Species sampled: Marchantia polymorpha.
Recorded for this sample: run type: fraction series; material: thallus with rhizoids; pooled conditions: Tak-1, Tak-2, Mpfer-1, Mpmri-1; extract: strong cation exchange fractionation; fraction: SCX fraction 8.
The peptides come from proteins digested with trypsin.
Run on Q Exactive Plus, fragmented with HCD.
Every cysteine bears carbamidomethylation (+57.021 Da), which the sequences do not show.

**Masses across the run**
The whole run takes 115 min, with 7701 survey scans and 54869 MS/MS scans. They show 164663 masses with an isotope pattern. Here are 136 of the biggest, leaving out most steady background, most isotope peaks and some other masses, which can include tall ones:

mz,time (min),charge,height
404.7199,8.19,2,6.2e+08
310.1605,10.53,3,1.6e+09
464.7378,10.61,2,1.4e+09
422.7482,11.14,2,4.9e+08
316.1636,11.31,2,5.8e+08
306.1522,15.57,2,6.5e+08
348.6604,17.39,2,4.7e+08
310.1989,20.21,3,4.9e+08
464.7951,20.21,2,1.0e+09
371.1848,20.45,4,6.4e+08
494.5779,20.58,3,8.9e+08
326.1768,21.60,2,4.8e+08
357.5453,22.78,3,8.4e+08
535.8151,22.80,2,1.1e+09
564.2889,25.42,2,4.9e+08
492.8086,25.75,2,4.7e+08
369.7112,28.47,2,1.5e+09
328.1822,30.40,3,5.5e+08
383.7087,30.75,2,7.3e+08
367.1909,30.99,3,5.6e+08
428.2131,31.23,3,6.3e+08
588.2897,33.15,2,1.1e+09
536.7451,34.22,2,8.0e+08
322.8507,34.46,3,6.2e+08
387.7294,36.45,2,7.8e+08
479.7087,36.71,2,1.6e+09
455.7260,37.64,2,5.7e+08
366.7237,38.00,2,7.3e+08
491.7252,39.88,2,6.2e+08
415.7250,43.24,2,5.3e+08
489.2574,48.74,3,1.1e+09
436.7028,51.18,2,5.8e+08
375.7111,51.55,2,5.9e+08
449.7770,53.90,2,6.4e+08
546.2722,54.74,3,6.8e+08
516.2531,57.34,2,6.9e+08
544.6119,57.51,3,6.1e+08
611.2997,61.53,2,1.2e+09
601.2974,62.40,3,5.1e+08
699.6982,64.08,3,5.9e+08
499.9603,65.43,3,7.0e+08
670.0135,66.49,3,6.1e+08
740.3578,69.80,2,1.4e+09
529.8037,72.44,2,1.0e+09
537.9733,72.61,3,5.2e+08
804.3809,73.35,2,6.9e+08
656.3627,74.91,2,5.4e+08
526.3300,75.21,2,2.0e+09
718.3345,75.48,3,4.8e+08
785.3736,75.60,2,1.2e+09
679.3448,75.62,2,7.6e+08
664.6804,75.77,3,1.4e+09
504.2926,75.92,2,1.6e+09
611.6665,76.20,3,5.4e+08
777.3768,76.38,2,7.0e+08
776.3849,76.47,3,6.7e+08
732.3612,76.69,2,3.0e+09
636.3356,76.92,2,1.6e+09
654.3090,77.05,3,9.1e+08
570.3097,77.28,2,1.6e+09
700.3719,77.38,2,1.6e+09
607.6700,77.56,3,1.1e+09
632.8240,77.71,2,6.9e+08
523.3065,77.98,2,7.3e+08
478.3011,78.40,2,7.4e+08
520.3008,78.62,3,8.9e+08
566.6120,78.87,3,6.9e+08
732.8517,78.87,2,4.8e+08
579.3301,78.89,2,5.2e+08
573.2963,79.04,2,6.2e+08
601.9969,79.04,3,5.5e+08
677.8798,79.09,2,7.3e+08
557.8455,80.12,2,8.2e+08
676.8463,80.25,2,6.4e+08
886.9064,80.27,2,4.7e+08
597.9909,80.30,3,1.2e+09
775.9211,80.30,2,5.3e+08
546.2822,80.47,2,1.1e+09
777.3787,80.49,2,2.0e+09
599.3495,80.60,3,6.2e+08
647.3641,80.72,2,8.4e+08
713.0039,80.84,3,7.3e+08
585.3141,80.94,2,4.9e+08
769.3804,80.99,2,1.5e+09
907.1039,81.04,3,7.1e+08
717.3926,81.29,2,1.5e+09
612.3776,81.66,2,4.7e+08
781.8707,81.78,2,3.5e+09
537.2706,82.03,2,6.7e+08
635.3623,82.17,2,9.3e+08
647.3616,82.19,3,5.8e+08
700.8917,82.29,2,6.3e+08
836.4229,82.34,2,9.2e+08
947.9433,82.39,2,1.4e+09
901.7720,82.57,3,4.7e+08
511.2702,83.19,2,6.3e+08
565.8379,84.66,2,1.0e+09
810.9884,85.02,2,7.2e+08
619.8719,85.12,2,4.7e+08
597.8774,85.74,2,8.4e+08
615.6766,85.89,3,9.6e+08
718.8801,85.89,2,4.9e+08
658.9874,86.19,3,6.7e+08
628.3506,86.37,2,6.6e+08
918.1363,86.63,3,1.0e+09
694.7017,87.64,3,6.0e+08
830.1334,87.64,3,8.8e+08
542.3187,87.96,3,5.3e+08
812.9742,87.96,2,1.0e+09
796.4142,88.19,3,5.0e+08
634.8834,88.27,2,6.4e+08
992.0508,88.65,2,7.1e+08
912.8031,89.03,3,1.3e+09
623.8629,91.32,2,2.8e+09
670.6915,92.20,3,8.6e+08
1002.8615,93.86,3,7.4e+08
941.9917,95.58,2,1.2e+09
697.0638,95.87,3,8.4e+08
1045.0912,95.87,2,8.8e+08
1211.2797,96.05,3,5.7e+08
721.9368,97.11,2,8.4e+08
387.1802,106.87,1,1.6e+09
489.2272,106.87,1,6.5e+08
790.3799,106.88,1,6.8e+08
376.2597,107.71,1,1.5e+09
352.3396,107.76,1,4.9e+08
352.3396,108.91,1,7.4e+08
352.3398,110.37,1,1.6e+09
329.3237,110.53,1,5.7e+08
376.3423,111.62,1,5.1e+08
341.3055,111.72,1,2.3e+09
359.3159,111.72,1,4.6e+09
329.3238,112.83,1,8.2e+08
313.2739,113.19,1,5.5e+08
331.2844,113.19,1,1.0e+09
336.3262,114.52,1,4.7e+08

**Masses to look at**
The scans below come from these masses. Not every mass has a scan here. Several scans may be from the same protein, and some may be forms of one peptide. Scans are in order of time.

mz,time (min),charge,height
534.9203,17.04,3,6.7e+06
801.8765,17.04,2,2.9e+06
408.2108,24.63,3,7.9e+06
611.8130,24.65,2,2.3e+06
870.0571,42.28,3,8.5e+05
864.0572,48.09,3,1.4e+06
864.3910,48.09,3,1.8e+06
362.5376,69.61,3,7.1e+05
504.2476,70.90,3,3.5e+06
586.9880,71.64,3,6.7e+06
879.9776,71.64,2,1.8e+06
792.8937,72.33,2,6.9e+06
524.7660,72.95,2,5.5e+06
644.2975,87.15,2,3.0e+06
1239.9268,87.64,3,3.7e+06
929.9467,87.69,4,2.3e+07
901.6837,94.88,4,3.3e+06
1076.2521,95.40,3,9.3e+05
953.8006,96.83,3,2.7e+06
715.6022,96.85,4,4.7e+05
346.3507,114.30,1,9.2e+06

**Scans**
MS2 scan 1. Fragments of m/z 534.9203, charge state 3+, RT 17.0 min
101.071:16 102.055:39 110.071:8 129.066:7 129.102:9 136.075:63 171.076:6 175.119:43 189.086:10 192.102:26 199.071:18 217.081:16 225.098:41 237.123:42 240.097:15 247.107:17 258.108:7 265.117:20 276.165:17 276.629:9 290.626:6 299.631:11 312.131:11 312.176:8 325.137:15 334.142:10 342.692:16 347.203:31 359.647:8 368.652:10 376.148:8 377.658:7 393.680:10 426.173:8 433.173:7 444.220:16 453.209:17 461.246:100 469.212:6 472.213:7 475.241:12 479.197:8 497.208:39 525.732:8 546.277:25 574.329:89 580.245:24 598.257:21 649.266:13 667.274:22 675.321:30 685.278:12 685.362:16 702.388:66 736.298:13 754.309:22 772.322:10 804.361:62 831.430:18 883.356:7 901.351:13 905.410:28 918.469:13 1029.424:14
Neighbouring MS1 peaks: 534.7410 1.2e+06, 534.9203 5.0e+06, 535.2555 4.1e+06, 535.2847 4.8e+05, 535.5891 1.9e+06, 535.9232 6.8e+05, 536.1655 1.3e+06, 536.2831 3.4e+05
Fragment annotation: y1 +R at 175.119; y2 +T at 276.165; y3 +A at 347.203; y4 +N at 461.246; y5 +L at 574.329; y6 +Q at 702.388; y7 +E at 831.430; y8 +S at 918.469; b2 +SH at 225.098; b3 +S at 312.131; b5 +GG at 426.173; b6 +A at 497.208; b7 +T at 598.257; b7++ at 299.631; b9 +SS at 772.322; b11 +EQ at 1029.424; y4-NH3 at 444.220; y6-NH3 at 685.362; y6-H2O++ at 342.692; b6-H2O at 479.197; b7-H2O at 580.245; b7-H2O++ at 290.626; b8-H2O at 667.274; b8-H2O++ at 334.142; b9-H2O at 754.309; b9-H2O++ at 377.658; b10-H2O at 883.356; a6 at 469.212; int. GA at 129.066; int. TS-H2O at 171.076; int. TS at 189.086; int. SE-H2O at 199.071; int. SE at 217.081; int. EQ-H2O at 240.097; int. EQ at 258.108; imm(Q) at 101.071; imm(E) at 102.055; imm(H) at 110.071
Peptide call: SHSGGATSSEQLNATR
Confidence: 99%
Protein: Uncharacterized protein (AXG93_815s1620, A0A176W0C1)

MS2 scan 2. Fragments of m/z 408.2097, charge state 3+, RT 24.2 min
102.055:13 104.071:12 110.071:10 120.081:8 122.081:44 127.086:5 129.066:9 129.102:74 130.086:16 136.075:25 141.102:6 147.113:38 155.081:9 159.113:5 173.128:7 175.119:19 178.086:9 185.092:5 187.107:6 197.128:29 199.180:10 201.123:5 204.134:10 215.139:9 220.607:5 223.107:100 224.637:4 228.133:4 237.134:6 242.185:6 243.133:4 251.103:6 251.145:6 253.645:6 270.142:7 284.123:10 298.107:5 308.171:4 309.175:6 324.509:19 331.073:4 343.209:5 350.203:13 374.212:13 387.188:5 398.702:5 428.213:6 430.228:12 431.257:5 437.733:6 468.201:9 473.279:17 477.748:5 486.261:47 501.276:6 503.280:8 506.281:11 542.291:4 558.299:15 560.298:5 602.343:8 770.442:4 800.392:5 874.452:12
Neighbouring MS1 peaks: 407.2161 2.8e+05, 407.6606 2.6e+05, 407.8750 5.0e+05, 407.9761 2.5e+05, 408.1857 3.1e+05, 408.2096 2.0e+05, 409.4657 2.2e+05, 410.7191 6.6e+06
Fragment annotation: y1 +K at 147.113; y2 +G at 204.134; y3++ +L at 159.113; y4 +N at 431.257; y5 +E at 560.298; y8 +GEK at 874.452; y8++ at 437.733; y9++ +P at 486.261; y9+++ at 324.509; b2 +SY at 251.103; y1-H2O at 129.102; y1-NH3 at 130.086; y2-NH3 at 187.107; y5-H2O at 542.291; y9-NH3++ at 477.748; a2 at 223.107; int. PGE at 284.123; int. EKE at 387.188; imm(E) at 102.055; imm(Y) at 136.075
Peptide call: SYPGEKENLGK selected as M+1
Confidence: 99%
Protein: Formin-like protein (Mp_4g12830, A0AAF6B9B3)

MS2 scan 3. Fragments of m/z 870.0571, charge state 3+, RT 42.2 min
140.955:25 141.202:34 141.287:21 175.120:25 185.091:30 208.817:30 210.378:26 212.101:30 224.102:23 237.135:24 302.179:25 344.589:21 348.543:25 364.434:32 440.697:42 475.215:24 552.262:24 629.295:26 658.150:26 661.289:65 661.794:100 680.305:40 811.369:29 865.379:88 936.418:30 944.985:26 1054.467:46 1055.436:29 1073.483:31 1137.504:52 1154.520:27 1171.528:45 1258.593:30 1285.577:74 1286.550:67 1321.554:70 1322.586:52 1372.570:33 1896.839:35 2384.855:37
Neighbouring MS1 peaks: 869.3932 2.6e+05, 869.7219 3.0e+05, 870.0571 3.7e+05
Fragment annotation: y6 at 680.305; y9 +GGA at 865.379; y10 +A at 936.418; y13 +GGS at 1137.504; y15 +PS at 1321.554; y15++ at 661.289; y21 at 1896.839; b2 +HV at 237.135; b4 +EW at 552.262; b7 +TGT at 811.369; b11 at 1171.528; b12 +N at 1285.577; y15-CH4SO++ at 629.295; b8-H2O++ at 440.697; b10-H2O at 1054.467; int. PS at 185.091; int. NP at 212.101; y15++ 13C at 661.794
Peptide call: HVEWTGTSSSVNPSGGSAGGAGQSM(ox)NK selected as M+2
Confidence: 90%
Protein: Uncharacterized protein (AXG93_815s1620, A0A176W0C1)

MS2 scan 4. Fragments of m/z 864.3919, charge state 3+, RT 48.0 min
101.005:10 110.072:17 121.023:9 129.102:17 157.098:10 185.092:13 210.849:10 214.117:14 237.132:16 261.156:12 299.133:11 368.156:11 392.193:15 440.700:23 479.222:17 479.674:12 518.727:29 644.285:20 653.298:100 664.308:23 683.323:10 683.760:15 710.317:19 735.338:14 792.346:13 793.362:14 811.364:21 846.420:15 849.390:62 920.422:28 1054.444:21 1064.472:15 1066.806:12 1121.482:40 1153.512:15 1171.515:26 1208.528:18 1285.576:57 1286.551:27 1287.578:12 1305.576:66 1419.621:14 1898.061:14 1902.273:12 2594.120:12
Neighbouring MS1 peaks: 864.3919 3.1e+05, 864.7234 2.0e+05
Fragment annotation: y2 +NK at 261.156; y3 +M at 392.193; y4 +S at 479.222; y6 +GQ at 664.308; y7 +A at 735.338; y9 +GG at 849.390; y10 +A at 920.422; y12 +GS at 1064.472; y13 +G at 1121.482; y14 +S at 1208.528; y15 +P at 1305.576; y16 +N at 1419.621; b2 +HV at 237.132; b5 +EWT at 653.298; b6 +G at 710.317; b7 +T at 811.364; b11 at 1171.515; b12 +N at 1285.576; b16++ at 792.346; y1-H2O at 129.102; y15-H2O at 1287.578; y15-H2O++ at 644.285; b7-H2O at 793.362; b8-H2O++ at 440.700; b10-H2O at 1054.444; b11-H2O at 1153.512; int. PS-CO at 157.098; int. PS at 185.092; int. VN at 214.117; int. NPS at 299.133; imm(H) at 110.072
Peptide call: HVEWTGTSSSVNPSGGSAGGAGQSMNK selected as M+1
Confidence: 99%
Protein: Uncharacterized protein (AXG93_815s1620, A0A176W0C1)

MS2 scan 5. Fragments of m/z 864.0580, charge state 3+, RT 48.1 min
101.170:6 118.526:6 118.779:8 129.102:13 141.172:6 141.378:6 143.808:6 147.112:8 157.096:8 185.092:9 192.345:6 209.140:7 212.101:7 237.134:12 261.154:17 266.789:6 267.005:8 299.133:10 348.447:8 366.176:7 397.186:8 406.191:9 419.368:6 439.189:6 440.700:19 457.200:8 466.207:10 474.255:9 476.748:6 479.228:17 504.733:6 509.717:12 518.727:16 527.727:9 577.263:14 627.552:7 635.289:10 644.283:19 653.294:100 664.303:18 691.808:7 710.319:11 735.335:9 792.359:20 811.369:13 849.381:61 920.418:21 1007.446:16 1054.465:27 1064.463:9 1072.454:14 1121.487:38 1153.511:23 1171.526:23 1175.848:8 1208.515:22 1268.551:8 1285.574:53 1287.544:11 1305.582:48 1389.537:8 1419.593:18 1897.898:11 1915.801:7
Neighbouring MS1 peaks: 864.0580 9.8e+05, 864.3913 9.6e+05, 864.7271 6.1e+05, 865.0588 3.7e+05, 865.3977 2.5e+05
Fragment annotation: y1 +K at 147.112; y2 +N at 261.154; y4 +SM at 479.228; y6 +GQ at 664.303; y7 +A at 735.335; y8 +G at 792.359; y9 +G at 849.381; y10 +A at 920.418; y11 +S at 1007.446; y12 +G at 1064.463; y13 +G at 1121.487; y14 +S at 1208.515; y15 +P at 1305.582; y16 +N at 1419.593; b2 +HV at 237.134; b3 +E at 366.176; b5 +WT at 653.294; b6 +G at 710.319; b7 +T at 811.369; b7++ at 406.191; b10 +SSS at 1072.454; b11 +V at 1171.526; b12 +N at 1285.574; b13++ +P at 691.808; y1-H2O at 129.102; y15-H2O at 1287.544; y15-H2O++ at 644.283; b5-H2O at 635.289; b7-H2O++ at 397.186; b8-H2O++ at 440.700; b10-H2O at 1054.465; b10-H2O++ at 527.727; b11-H2O at 1153.511; b11-H2O++ at 577.263; b12-NH3 at 1268.551; a2 at 209.140; int. PS-CO at 157.096; int. PS at 185.092; int. NP at 212.101; int. NPS at 299.133; int. PSGGSA at 457.200
Peptide call: HVEWTGTSSSVNPSGGSAGGAGQSMNK
Confidence: 99%
Protein: Uncharacterized protein (AXG93_815s1620, A0A176W0C1)

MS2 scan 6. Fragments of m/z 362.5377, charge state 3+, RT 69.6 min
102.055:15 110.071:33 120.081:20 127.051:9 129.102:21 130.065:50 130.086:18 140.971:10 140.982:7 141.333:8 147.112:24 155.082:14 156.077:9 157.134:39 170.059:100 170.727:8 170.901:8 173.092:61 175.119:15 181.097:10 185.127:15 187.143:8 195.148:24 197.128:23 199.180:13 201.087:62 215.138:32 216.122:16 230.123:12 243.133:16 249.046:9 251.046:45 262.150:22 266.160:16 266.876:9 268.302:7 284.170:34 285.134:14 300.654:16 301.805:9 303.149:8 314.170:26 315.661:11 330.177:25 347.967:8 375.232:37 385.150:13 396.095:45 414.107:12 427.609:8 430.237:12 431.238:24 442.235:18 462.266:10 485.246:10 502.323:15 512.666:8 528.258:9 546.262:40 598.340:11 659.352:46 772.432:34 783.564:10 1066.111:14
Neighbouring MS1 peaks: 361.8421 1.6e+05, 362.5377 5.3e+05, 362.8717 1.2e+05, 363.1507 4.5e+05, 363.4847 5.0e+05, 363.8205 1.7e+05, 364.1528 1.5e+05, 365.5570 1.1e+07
Fragment annotation: y1 +K at 147.112; y2 +H at 284.170; y3 +F at 431.238; y3++ at 216.122; y4 +D at 546.262; y5 +L at 659.352; y5++ at 330.177; y6 +L at 772.432; b2 +LA at 185.127; b3 +E at 314.170; y1-H2O at 129.102; y1-NH3 at 130.086; y2-H2O at 266.160; y4-H2O at 528.258; y7-H2O++ at 442.235; a2 at 157.134; imm(E) at 102.055; imm(H) at 110.071; imm(F) at 120.081
Peptide call: LAELLDFHK
Confidence: 99%
Protein: Formin-like protein (Mp_4g12830, A0AAF6B9B3)

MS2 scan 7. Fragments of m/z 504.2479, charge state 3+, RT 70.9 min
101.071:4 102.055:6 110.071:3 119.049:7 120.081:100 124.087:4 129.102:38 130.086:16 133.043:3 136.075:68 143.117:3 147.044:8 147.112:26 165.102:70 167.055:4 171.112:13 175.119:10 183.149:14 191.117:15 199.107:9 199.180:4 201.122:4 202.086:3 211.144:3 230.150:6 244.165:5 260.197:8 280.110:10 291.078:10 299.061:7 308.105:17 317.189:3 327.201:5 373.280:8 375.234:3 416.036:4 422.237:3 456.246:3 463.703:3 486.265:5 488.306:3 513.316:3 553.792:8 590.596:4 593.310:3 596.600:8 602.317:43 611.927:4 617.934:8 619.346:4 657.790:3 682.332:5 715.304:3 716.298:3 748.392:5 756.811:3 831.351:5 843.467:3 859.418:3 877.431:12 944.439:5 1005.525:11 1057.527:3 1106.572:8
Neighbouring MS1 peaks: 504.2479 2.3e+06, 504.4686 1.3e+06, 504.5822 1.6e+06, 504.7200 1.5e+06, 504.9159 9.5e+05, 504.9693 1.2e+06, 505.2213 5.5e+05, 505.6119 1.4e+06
Fragment annotation: y1 +K at 147.112; y2 +L at 260.197; y3 +L at 373.280; y4 +D at 488.306; y5 +M at 619.346; y6 +E at 748.392; y7 +E at 877.431; y8 +K at 1005.525; y9 +T at 1106.572; y9++ at 553.792; y10++ +P at 602.317; y11++ +C at 682.332; b2 +FC at 308.105; y1-H2O at 129.102; y1-NH3 at 130.086; y7-H2O at 859.418; y10-H2O++ at 593.310; a2 at 280.110; int. PT-CO at 171.112; int. PT at 199.107; int. TK at 230.150; int. PTK at 327.201; int. PTKE at 456.246; imm(E) at 102.055; imm(F) at 120.081; imm(C(cam)) at 133.043
Peptide call: FCPTKEEMDLLK
Confidence: 99%
Protein: Formin-like protein (Mp_4g12830, A0AAF6B9B3)

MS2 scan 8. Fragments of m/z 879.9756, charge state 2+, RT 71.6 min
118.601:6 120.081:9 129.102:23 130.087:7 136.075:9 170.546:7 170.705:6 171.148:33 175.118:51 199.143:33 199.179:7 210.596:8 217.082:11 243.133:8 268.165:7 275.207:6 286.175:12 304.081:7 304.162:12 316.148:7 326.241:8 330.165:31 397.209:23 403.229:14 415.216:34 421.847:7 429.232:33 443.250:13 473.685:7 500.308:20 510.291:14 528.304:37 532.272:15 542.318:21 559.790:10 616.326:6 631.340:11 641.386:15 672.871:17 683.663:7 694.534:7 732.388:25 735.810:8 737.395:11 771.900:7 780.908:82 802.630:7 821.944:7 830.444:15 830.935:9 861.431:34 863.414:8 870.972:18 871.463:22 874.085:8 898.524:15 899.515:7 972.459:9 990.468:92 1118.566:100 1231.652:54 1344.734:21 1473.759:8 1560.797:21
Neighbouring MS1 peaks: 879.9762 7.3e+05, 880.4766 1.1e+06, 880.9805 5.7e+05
Fragment annotation: y1 +R at 175.118; y2 +E at 304.162; y3 +V at 403.229; y4 +E at 532.272; y5 +V at 631.340; y6 +T at 732.388; y7 +E at 861.431; y8 +E at 990.468; y9 +K at 1118.566; y9++ at 559.790; y10 +L at 1231.652; y10++ at 616.326; y11 +L at 1344.734; y11++ at 672.871; y12++ +E at 737.395; y13 +S at 1560.797; y13++ at 780.908; y14++ +V at 830.444; b2 +VV at 199.143; b3 +S at 286.175; b4 +E at 415.216; b5 +L at 528.304; b6 +L at 641.386; b8 +KE at 898.524; y8-H2O at 972.459; y13-H2O++ at 771.900; b3-H2O at 268.165; b4-H2O at 397.209; b5-H2O at 510.291; a2 at 171.148; a5 at 500.308; prec-H2O++ at 870.972; prec-NH3++ at 871.463; int. SE at 217.082; int. EL at 243.133; int. VSE at 316.148; int. SEL at 330.165; int. VSEL at 429.232; int. SELL at 443.250
Peptide call: VVSELLKEETVEVER
Confidence: 99%
Protein: Uncharacterized protein (AXG93_815s1620, A0A176W0C1)

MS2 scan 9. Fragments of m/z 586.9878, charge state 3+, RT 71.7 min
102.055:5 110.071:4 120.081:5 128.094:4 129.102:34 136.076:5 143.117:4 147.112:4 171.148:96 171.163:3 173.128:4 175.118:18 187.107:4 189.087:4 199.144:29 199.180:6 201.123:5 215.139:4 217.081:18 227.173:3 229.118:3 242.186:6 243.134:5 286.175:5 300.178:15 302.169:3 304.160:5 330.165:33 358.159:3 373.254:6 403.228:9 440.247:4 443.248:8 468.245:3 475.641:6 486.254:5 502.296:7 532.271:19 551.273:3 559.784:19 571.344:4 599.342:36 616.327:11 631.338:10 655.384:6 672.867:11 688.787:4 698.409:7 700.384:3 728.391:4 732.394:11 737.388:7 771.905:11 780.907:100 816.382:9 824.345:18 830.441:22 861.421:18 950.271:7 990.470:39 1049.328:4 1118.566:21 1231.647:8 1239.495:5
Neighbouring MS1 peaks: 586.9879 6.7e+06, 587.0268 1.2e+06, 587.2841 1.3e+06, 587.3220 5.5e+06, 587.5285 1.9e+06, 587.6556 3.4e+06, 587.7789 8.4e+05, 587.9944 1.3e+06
Same neutral mass as scan 8, in a different charge state and at about the same time. Recurring here: scan 8's y9, y9++, y10, y10++, y11++, y12++, y13++ and y14++.
Fragment annotation: y1 +R at 175.118; y2 +E at 304.160; y3 +V at 403.228; y4 +E at 532.271; y5 +V at 631.338; y7 +ET at 861.421; y8 +E at 990.470; y9 +K at 1118.566; y9++ at 559.784; y10 +L at 1231.647; y10++ at 616.327; y11++ +L at 672.867; y12++ +E at 737.388; y13++ +S at 780.907; y14++ +V at 830.441; b2 +VV at 199.144; b3 +S at 286.175; b13++ at 728.391; y9-NH3++ at 551.273; y13-H2O++ at 771.905; a2 at 171.148; int. TV-CO at 173.128; int. VS at 187.107; int. SE-CO at 189.087; int. LL-CO at 199.180; int. TV at 201.123; int. EL-CO at 215.139; int. SE at 217.081; int. LL at 227.173; int. VE at 229.118; int. LK at 242.186; int. EL at 243.134; int. SEL at 330.165; int. EVE at 358.159; int. SELL at 443.248; imm(E) at 102.055
Peptide call: VVSELLKEETVEVER
Confidence: 99%
Protein: Uncharacterized protein (AXG93_815s1620, A0A176W0C1)

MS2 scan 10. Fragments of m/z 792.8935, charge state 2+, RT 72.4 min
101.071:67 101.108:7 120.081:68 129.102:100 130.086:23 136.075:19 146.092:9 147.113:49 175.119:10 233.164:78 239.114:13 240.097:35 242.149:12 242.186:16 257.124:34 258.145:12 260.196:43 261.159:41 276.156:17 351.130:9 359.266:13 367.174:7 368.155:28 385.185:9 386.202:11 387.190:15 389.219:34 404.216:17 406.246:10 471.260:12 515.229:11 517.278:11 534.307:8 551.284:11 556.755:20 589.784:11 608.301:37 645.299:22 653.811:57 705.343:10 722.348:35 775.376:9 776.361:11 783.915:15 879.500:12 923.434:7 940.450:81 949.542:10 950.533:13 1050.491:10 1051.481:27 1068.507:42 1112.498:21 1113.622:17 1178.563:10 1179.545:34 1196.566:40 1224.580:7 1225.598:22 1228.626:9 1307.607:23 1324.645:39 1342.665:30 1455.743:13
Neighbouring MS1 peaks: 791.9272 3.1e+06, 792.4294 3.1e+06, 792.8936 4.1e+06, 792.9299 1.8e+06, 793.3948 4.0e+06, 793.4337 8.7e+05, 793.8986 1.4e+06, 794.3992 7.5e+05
Fragment annotation: y1 +K at 147.113; y2 +E at 276.156; y3 +Q at 404.216; y4 +F at 551.284; y5 +G at 608.301; y6 +N at 722.348; y8 +FA at 940.450; y9 +Q at 1068.507; y10 +Q at 1196.566; y11 +Q at 1324.645; b2 +FL at 261.159; b3 +Q at 389.219; b4 +Q at 517.278; y1-H2O at 129.102; y1-NH3 at 130.086; y2-H2O at 258.145; y3-H2O at 386.202; y3-NH3 at 387.190; y7-NH3 at 776.361; y8-NH3 at 923.434; y9-H2O at 1050.491; y9-NH3 at 1051.481; y10-H2O at 1178.563; y10-NH3 at 1179.545; y10-H2O++ at 589.784; y11-NH3 at 1307.607; y11-H2O++ at 653.811; b6-NH3 at 775.376; a2 at 233.164; int. LQ at 242.149; int. QQ at 257.124; int. QQQ at 385.185; imm(Q) at 101.071; imm(K) at 101.108; imm(F) at 120.081
Peptide call: FLQQQFANGFQEK
Confidence: 99%
Protein: Formin-like protein (Mp_4g12830, A0AAF6B9B3)

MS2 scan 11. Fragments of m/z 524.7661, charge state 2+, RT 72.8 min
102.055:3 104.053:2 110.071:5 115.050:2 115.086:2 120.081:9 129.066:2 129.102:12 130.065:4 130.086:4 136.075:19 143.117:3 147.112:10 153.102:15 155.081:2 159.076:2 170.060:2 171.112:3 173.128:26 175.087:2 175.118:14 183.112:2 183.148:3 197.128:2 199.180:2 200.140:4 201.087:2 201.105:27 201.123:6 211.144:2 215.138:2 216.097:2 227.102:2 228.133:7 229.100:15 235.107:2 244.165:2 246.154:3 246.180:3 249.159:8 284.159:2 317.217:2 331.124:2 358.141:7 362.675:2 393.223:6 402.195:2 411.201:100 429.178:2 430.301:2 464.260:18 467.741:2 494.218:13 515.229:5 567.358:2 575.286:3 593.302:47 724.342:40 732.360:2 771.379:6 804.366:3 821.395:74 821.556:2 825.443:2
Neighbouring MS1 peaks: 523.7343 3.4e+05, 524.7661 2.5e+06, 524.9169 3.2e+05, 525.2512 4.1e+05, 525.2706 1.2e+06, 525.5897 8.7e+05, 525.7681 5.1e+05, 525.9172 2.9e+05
Fragment annotation: y1 +R at 175.118; y2 +A at 246.154; y3 +F at 393.223; y4 +A at 464.260; y5 +E at 593.302; y6 +M at 724.342; y6++ at 362.675; y7 +P at 821.395; y7++ at 411.201; y8++ +L at 467.741; b2 +GG at 115.050; b3 +L at 228.133; y7-NH3 at 804.366; y7-H2O++ at 402.195; a3 at 200.140; int. GL-CO at 143.117; int. GL at 171.112; int. LP-CO at 183.148; int. EA at 201.087; int. PM-CO at 201.105; int. LP at 211.144; int. PM at 229.100; int. PME at 358.141; int. PMEA at 429.178; imm(E) at 102.055; imm(M) at 104.053; imm(F) at 120.081
Peptide call: GGLPMEAFAR
Confidence: 99%
Protein: Formin-like protein (Mp_4g12830, A0AAF6B9B3)

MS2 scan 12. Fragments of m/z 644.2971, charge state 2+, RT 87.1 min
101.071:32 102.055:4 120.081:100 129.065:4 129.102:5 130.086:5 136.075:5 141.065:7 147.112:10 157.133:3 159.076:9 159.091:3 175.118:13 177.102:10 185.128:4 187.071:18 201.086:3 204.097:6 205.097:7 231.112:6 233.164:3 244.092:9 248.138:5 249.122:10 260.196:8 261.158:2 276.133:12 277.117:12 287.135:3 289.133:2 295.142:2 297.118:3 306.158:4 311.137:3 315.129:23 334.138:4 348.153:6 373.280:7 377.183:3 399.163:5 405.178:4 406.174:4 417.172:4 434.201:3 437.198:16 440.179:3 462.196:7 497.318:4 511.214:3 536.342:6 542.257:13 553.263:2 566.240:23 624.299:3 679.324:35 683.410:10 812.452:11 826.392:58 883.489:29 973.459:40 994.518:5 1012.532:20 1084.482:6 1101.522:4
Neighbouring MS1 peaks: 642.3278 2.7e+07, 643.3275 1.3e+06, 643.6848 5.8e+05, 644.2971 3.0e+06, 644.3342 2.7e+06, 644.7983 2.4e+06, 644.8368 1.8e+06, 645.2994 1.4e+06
Fragment annotation: y1 +R at 175.118; y2 +M at 306.158; y3 +M at 437.198; y4 +E at 566.240; y5 +L at 679.324; y6 +F at 826.392; y7 +F at 973.459; y8 +Q at 1101.522; b2 +AD at 187.071; b3 +Q at 315.129; b4 +F at 462.196; y2-NH3 at 289.133; y8-NH3 at 1084.482; y8-H2O++ at 542.257; b3-H2O at 297.118; a2 at 159.076; a3 at 287.135; a4 at 434.201; int. FL-CO at 233.164; int. DQ at 244.092; int. FL at 261.158; int. FF at 295.142; imm(Q) at 101.071; imm(E) at 102.055; imm(F) at 120.081
Peptide call: ADQFFLEMMR
Confidence: 99%
Protein: Formin-like protein (Mp_4g12830, A0AAF6B9B3)
Another precursor seems to contribute: AGFEAEFYLLK [z=2] - b2 at 129.065; y1 at 147.112; y2 at 260.196; b3 at 276.133; y3 at 373.280; b4 at 405.178; y4 at 536.342; y5 at 683.410; y6 at 812.452; y7 at 883.489; y8 at 1012.532

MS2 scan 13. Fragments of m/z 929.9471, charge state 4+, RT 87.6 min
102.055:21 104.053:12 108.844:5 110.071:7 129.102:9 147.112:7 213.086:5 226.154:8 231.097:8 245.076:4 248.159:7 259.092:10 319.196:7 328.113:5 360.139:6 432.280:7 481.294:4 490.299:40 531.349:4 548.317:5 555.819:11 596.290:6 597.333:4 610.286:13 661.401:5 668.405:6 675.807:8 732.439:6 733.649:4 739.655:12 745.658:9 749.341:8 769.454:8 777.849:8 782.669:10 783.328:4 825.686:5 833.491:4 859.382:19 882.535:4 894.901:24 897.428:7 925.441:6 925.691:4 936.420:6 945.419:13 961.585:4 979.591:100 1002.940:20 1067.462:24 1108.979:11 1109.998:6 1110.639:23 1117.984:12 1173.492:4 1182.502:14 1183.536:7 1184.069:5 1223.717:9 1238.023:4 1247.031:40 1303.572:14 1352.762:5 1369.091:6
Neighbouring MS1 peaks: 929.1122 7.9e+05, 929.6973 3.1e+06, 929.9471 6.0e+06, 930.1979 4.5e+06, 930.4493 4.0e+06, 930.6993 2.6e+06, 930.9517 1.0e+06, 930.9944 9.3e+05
Fragment annotation: y1 +K at 147.112; y2 +T at 248.159; y3 +A at 319.196; y4 +L at 432.280; y5 +V at 531.349; y6 +H at 668.405; y7 +T at 769.454; y8 +L at 882.535; y9 +P at 979.591; y9++ at 490.299; y10 +M at 1110.639; y10++ at 555.819; y11 +L at 1223.717; y12 +E at 1352.762; b2 +KP at 226.154; b9 at 897.428; b12++ +QGH at 610.286; b13++ +M at 675.807; b14++ +F at 749.341; b15++ +G at 777.849; b16++ +Y at 859.382; b17++ +A at 894.901; b18++ +T at 945.419; b19++ +D at 1002.940; b20++ +E at 1067.462; b21++ +T at 1117.984; b21+++ at 745.658; b22++ +E at 1182.502; b23++ +E at 1247.031; b24++ +L at 1303.572; b25++ +M at 1369.091; y1-H2O at 129.102; y9-H2O at 961.585; y9-H2O++ at 481.294; b18-H2O++ at 936.420; b21-H2O++ at 1108.979; b22-H2O++ at 1173.492; b23-H2O++ at 1238.023; prec-NH3++++ at 925.441; int. ET-H2O at 213.086; int. ET at 231.097; int. DE at 245.076; int. EE at 259.092; int. ETE at 360.139; int. PLTHV at 548.317; int. PLTHVL at 661.401; imm(E) at 102.055; imm(M) at 104.053; imm(H) at 110.071; prec-NH3++++ 13C at 925.691
Peptide call: KPEEIGAGDQGHMFGYATDETEELMPLTHVLATK selected as M+1
Confidence: 99%
Protein: S-adenosylmethionine synthase (MARPO_0657s0001, A0A2R6VYI4)

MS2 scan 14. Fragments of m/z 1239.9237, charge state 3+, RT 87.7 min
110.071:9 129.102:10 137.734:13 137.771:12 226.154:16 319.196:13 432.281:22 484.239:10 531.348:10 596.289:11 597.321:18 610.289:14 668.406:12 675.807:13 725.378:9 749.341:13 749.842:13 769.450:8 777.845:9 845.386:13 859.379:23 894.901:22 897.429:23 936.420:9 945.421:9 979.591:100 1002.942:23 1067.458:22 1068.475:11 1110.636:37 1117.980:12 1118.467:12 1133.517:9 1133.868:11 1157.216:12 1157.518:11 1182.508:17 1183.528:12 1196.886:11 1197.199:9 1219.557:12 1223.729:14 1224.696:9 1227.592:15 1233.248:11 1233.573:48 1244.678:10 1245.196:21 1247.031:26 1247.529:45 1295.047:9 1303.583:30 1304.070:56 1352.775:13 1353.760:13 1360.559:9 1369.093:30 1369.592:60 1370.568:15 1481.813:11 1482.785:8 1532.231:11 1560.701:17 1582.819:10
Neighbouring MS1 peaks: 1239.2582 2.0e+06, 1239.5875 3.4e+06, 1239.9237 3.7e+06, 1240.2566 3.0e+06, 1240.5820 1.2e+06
Fragment annotation: y3 +ATK at 319.196; y4 +L at 432.281; y5 +V at 531.348; y6 +H at 668.406; y7 +T at 769.450; y9 +PL at 979.591; y10 +M at 1110.636; y11 +L at 1223.729; y12 +E at 1352.775; y13 +E at 1481.813; b2 +KP at 226.154; b4 +EE at 484.239; b5 +I at 597.321; b7 +GA at 725.378; b9 +GD at 897.429; b12 +QGH at 1219.557; b12++ at 610.289; b13++ +M at 675.807; b14++ +F at 749.341; b15++ +G at 777.845; b16++ +Y at 859.379; b17++ +A at 894.901; b18++ +T at 945.421; b19++ +D at 1002.942; b20++ +E at 1067.458; b21++ +T at 1117.980; b22++ +E at 1182.508; b23++ +E at 1247.031; b24++ +L at 1303.583; b25++ +M at 1369.093; y1-H2O at 129.102; b18-H2O++ at 936.420; b24-NH3++ at 1295.047; b25-NH3++ at 1360.559; prec-H2O+++ at 1233.248; prec-NH3+++ at 1233.573; imm(H) at 110.071; b14++ 13C at 749.842; b23++ 13C at 1247.529; b25++ 13C at 1369.592
Peptide call: KPEEIGAGDQGHMFGYATDETEELMPLTHVLATK selected as M+2
Confidence: 98%
Protein: S-adenosylmethionine synthase (MARPO_0657s0001, A0A2R6VYI4)

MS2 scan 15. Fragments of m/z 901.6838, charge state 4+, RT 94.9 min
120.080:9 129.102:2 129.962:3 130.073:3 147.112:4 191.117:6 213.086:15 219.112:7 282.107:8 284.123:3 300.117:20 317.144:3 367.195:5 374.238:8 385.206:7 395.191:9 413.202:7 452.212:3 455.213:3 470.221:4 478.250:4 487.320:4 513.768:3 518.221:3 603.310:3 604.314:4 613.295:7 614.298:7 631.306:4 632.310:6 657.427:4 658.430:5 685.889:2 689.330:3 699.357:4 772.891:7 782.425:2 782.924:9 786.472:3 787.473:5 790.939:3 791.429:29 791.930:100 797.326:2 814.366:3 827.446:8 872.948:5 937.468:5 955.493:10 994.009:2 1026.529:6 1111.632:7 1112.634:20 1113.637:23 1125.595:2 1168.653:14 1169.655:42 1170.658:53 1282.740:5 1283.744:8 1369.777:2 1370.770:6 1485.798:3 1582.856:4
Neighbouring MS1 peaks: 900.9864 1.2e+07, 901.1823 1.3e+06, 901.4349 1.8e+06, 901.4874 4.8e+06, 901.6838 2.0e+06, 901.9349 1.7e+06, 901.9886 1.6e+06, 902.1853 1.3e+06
Fragment annotation: y10 at 955.493; y10++ at 478.250; y11 +A at 1026.529; y11++ at 513.768; y12 +V at 1125.595; y15++ +SNA at 699.357; y16++ +F at 772.891; y18++ +SL at 872.948; y19++ +E at 937.468; y20++ +L at 994.009; b7 at 814.366; imm(F) at 120.080
Peptide call: QDDQQKAPEIDMSELESLFSNAVAPSAGGDKPAR selected as M+2
Confidence: 90%
Protein: Formin-like protein (Mp_4g12830, A0AAF6B9B3)

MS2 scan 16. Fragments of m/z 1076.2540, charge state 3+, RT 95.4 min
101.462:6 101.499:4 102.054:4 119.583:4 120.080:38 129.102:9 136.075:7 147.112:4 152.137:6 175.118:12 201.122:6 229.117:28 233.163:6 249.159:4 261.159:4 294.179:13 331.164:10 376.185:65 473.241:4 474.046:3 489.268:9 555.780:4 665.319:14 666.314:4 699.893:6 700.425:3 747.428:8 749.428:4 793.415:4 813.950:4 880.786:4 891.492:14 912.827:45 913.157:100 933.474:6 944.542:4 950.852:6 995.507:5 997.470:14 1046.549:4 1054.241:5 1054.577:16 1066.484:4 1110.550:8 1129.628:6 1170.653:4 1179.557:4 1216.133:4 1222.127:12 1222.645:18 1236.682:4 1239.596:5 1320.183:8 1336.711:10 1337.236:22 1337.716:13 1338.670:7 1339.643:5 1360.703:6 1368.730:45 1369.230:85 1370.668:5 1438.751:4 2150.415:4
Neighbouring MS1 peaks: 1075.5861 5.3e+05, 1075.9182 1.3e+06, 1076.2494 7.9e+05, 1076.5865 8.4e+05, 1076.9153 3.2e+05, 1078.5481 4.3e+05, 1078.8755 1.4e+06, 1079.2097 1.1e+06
Fragment annotation: none made
Peptide call: none found

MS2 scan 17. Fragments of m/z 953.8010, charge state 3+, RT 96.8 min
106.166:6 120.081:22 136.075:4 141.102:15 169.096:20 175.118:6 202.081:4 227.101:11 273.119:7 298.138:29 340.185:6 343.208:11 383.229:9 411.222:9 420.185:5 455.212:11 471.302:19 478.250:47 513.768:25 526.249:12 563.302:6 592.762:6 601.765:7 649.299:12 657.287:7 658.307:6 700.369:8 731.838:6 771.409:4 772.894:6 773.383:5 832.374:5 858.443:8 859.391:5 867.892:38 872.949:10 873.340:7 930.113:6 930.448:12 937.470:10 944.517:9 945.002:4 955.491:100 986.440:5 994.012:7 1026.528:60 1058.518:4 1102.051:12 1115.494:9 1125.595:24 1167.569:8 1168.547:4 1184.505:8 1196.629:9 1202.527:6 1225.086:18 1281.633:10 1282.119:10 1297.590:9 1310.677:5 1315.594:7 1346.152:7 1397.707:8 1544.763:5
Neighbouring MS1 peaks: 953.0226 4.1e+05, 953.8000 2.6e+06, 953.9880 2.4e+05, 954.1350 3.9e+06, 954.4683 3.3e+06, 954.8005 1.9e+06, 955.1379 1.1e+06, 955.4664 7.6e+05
Fragment annotation: y1 +R at 175.118; y3 +PA at 343.208; y4 +K at 471.302; y7 +GGD at 700.369; y8 +A at 771.409; y9 +S at 858.443; y10 +P at 955.491; y10++ at 478.250; y11 +A at 1026.528; y11++ at 513.768; y12 +V at 1125.595; y12++ at 563.302; y13 +A at 1196.629; y14 +N at 1310.677; y15 +S at 1397.707; y16 +F at 1544.763; y16++ at 772.894; y18++ +SL at 872.949; y19++ +E at 937.470; y20++ +L at 994.012; y22++ +SE at 1102.051; y23++ +M at 1167.569; y24++ +D at 1225.086; y25++ +I at 1281.633; y26++ +E at 1346.152; y27+++ +P at 930.113; b2 +AP at 169.096; b3 +E at 298.138; b4 +I at 411.222; b5 +D at 526.249; b6 +M at 657.287; b9 +SEL at 986.440; b10 +E at 1115.494; b11 +S at 1202.527; b12 +L at 1315.594; b11-H2O at 1184.505; b12-H2O at 1297.590; a2 at 141.102; a4 at 383.229; int. SN at 202.081; int. PE at 227.101; int. SNA at 273.119; int. PEI at 340.185; int. FSNA at 420.185; int. PEID at 455.212; imm(F) at 120.081; y27+++ 13C at 930.448
Peptide call: APEIDMSELESLFSNAVAPSAGGDKPAR
Confidence: 98%
Protein: Formin-like protein (Mp_4g12830, A0AAF6B9B3)

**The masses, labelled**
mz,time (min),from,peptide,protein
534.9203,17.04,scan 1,SHSGGATSSEQLNATR,Uncharacterized protein (A0A176W0C1)
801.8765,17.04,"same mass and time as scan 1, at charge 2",SHSGGATSSEQLNATR,Uncharacterized protein (A0A176W0C1)
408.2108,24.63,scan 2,SYPGEKENLGK selected as M+1,Formin-like protein (A0AAF6B9B3)
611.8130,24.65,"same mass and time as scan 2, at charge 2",SYPGEKENLGK selected as M+1,Formin-like protein (A0AAF6B9B3)
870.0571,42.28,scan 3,HVEWTGTSSSVNPSGGSAGGAGQSM(ox)NK selected as M+2,Uncharacterized protein (A0A176W0C1)
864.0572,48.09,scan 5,HVEWTGTSSSVNPSGGSAGGAGQSMNK,Uncharacterized protein (A0A176W0C1)
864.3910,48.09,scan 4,HVEWTGTSSSVNPSGGSAGGAGQSMNK selected as M+1,Uncharacterized protein (A0A176W0C1)
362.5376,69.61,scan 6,LAELLDFHK,Formin-like protein (A0AAF6B9B3)
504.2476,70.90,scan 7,FCPTKEEMDLLK,Formin-like protein (A0AAF6B9B3)
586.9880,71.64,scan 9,VVSELLKEETVEVER,Uncharacterized protein (A0A176W0C1)
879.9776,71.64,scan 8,VVSELLKEETVEVER,Uncharacterized protein (A0A176W0C1)
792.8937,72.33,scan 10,FLQQQFANGFQEK,Formin-like protein (A0AAF6B9B3)
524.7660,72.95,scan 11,GGLPMEAFAR,Formin-like protein (A0AAF6B9B3)
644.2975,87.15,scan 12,ADQFFLEMMR,Formin-like protein (A0AAF6B9B3)
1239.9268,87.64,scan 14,KPEEIGAGDQGHMFGYATDETEELMPLTHVLATK selected as M+2,S-adenosylmethionine synthase (A0A2R6VYI4)
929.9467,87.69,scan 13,KPEEIGAGDQGHMFGYATDETEELMPLTHVLATK selected as M+1,S-adenosylmethionine synthase (A0A2R6VYI4)
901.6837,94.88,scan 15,QDDQQKAPEIDMSELESLFSNAVAPSAGGDKPAR selected as M+2,Formin-like protein (A0AAF6B9B3)
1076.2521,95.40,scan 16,unassigned,-
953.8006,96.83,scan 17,APEIDMSELESLFSNAVAPSAGGDKPAR,Formin-like protein (A0AAF6B9B3)
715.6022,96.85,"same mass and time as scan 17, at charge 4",APEIDMSELESLFSNAVAPSAGGDKPAR,Formin-like protein (A0AAF6B9B3)
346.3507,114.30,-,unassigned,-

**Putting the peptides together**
- Scans 1, 3, 4, 5, 8 and 9: 3 peptides of Uncharacterized protein (AXG93_815s1620, A0A176W0C1). These scans cover residues 327-353, 381-396 and 431-445 of its 973 residues.
- Scans 2, 6, 7, 10, 11, 12, 15 and 17: 8 peptides of Formin-like protein (Mp_4g12830, A0AAF6B9B3). These scans cover residues 358-367, 388-400, 721-754, 814-846 and 948-956 of its 1119 residues.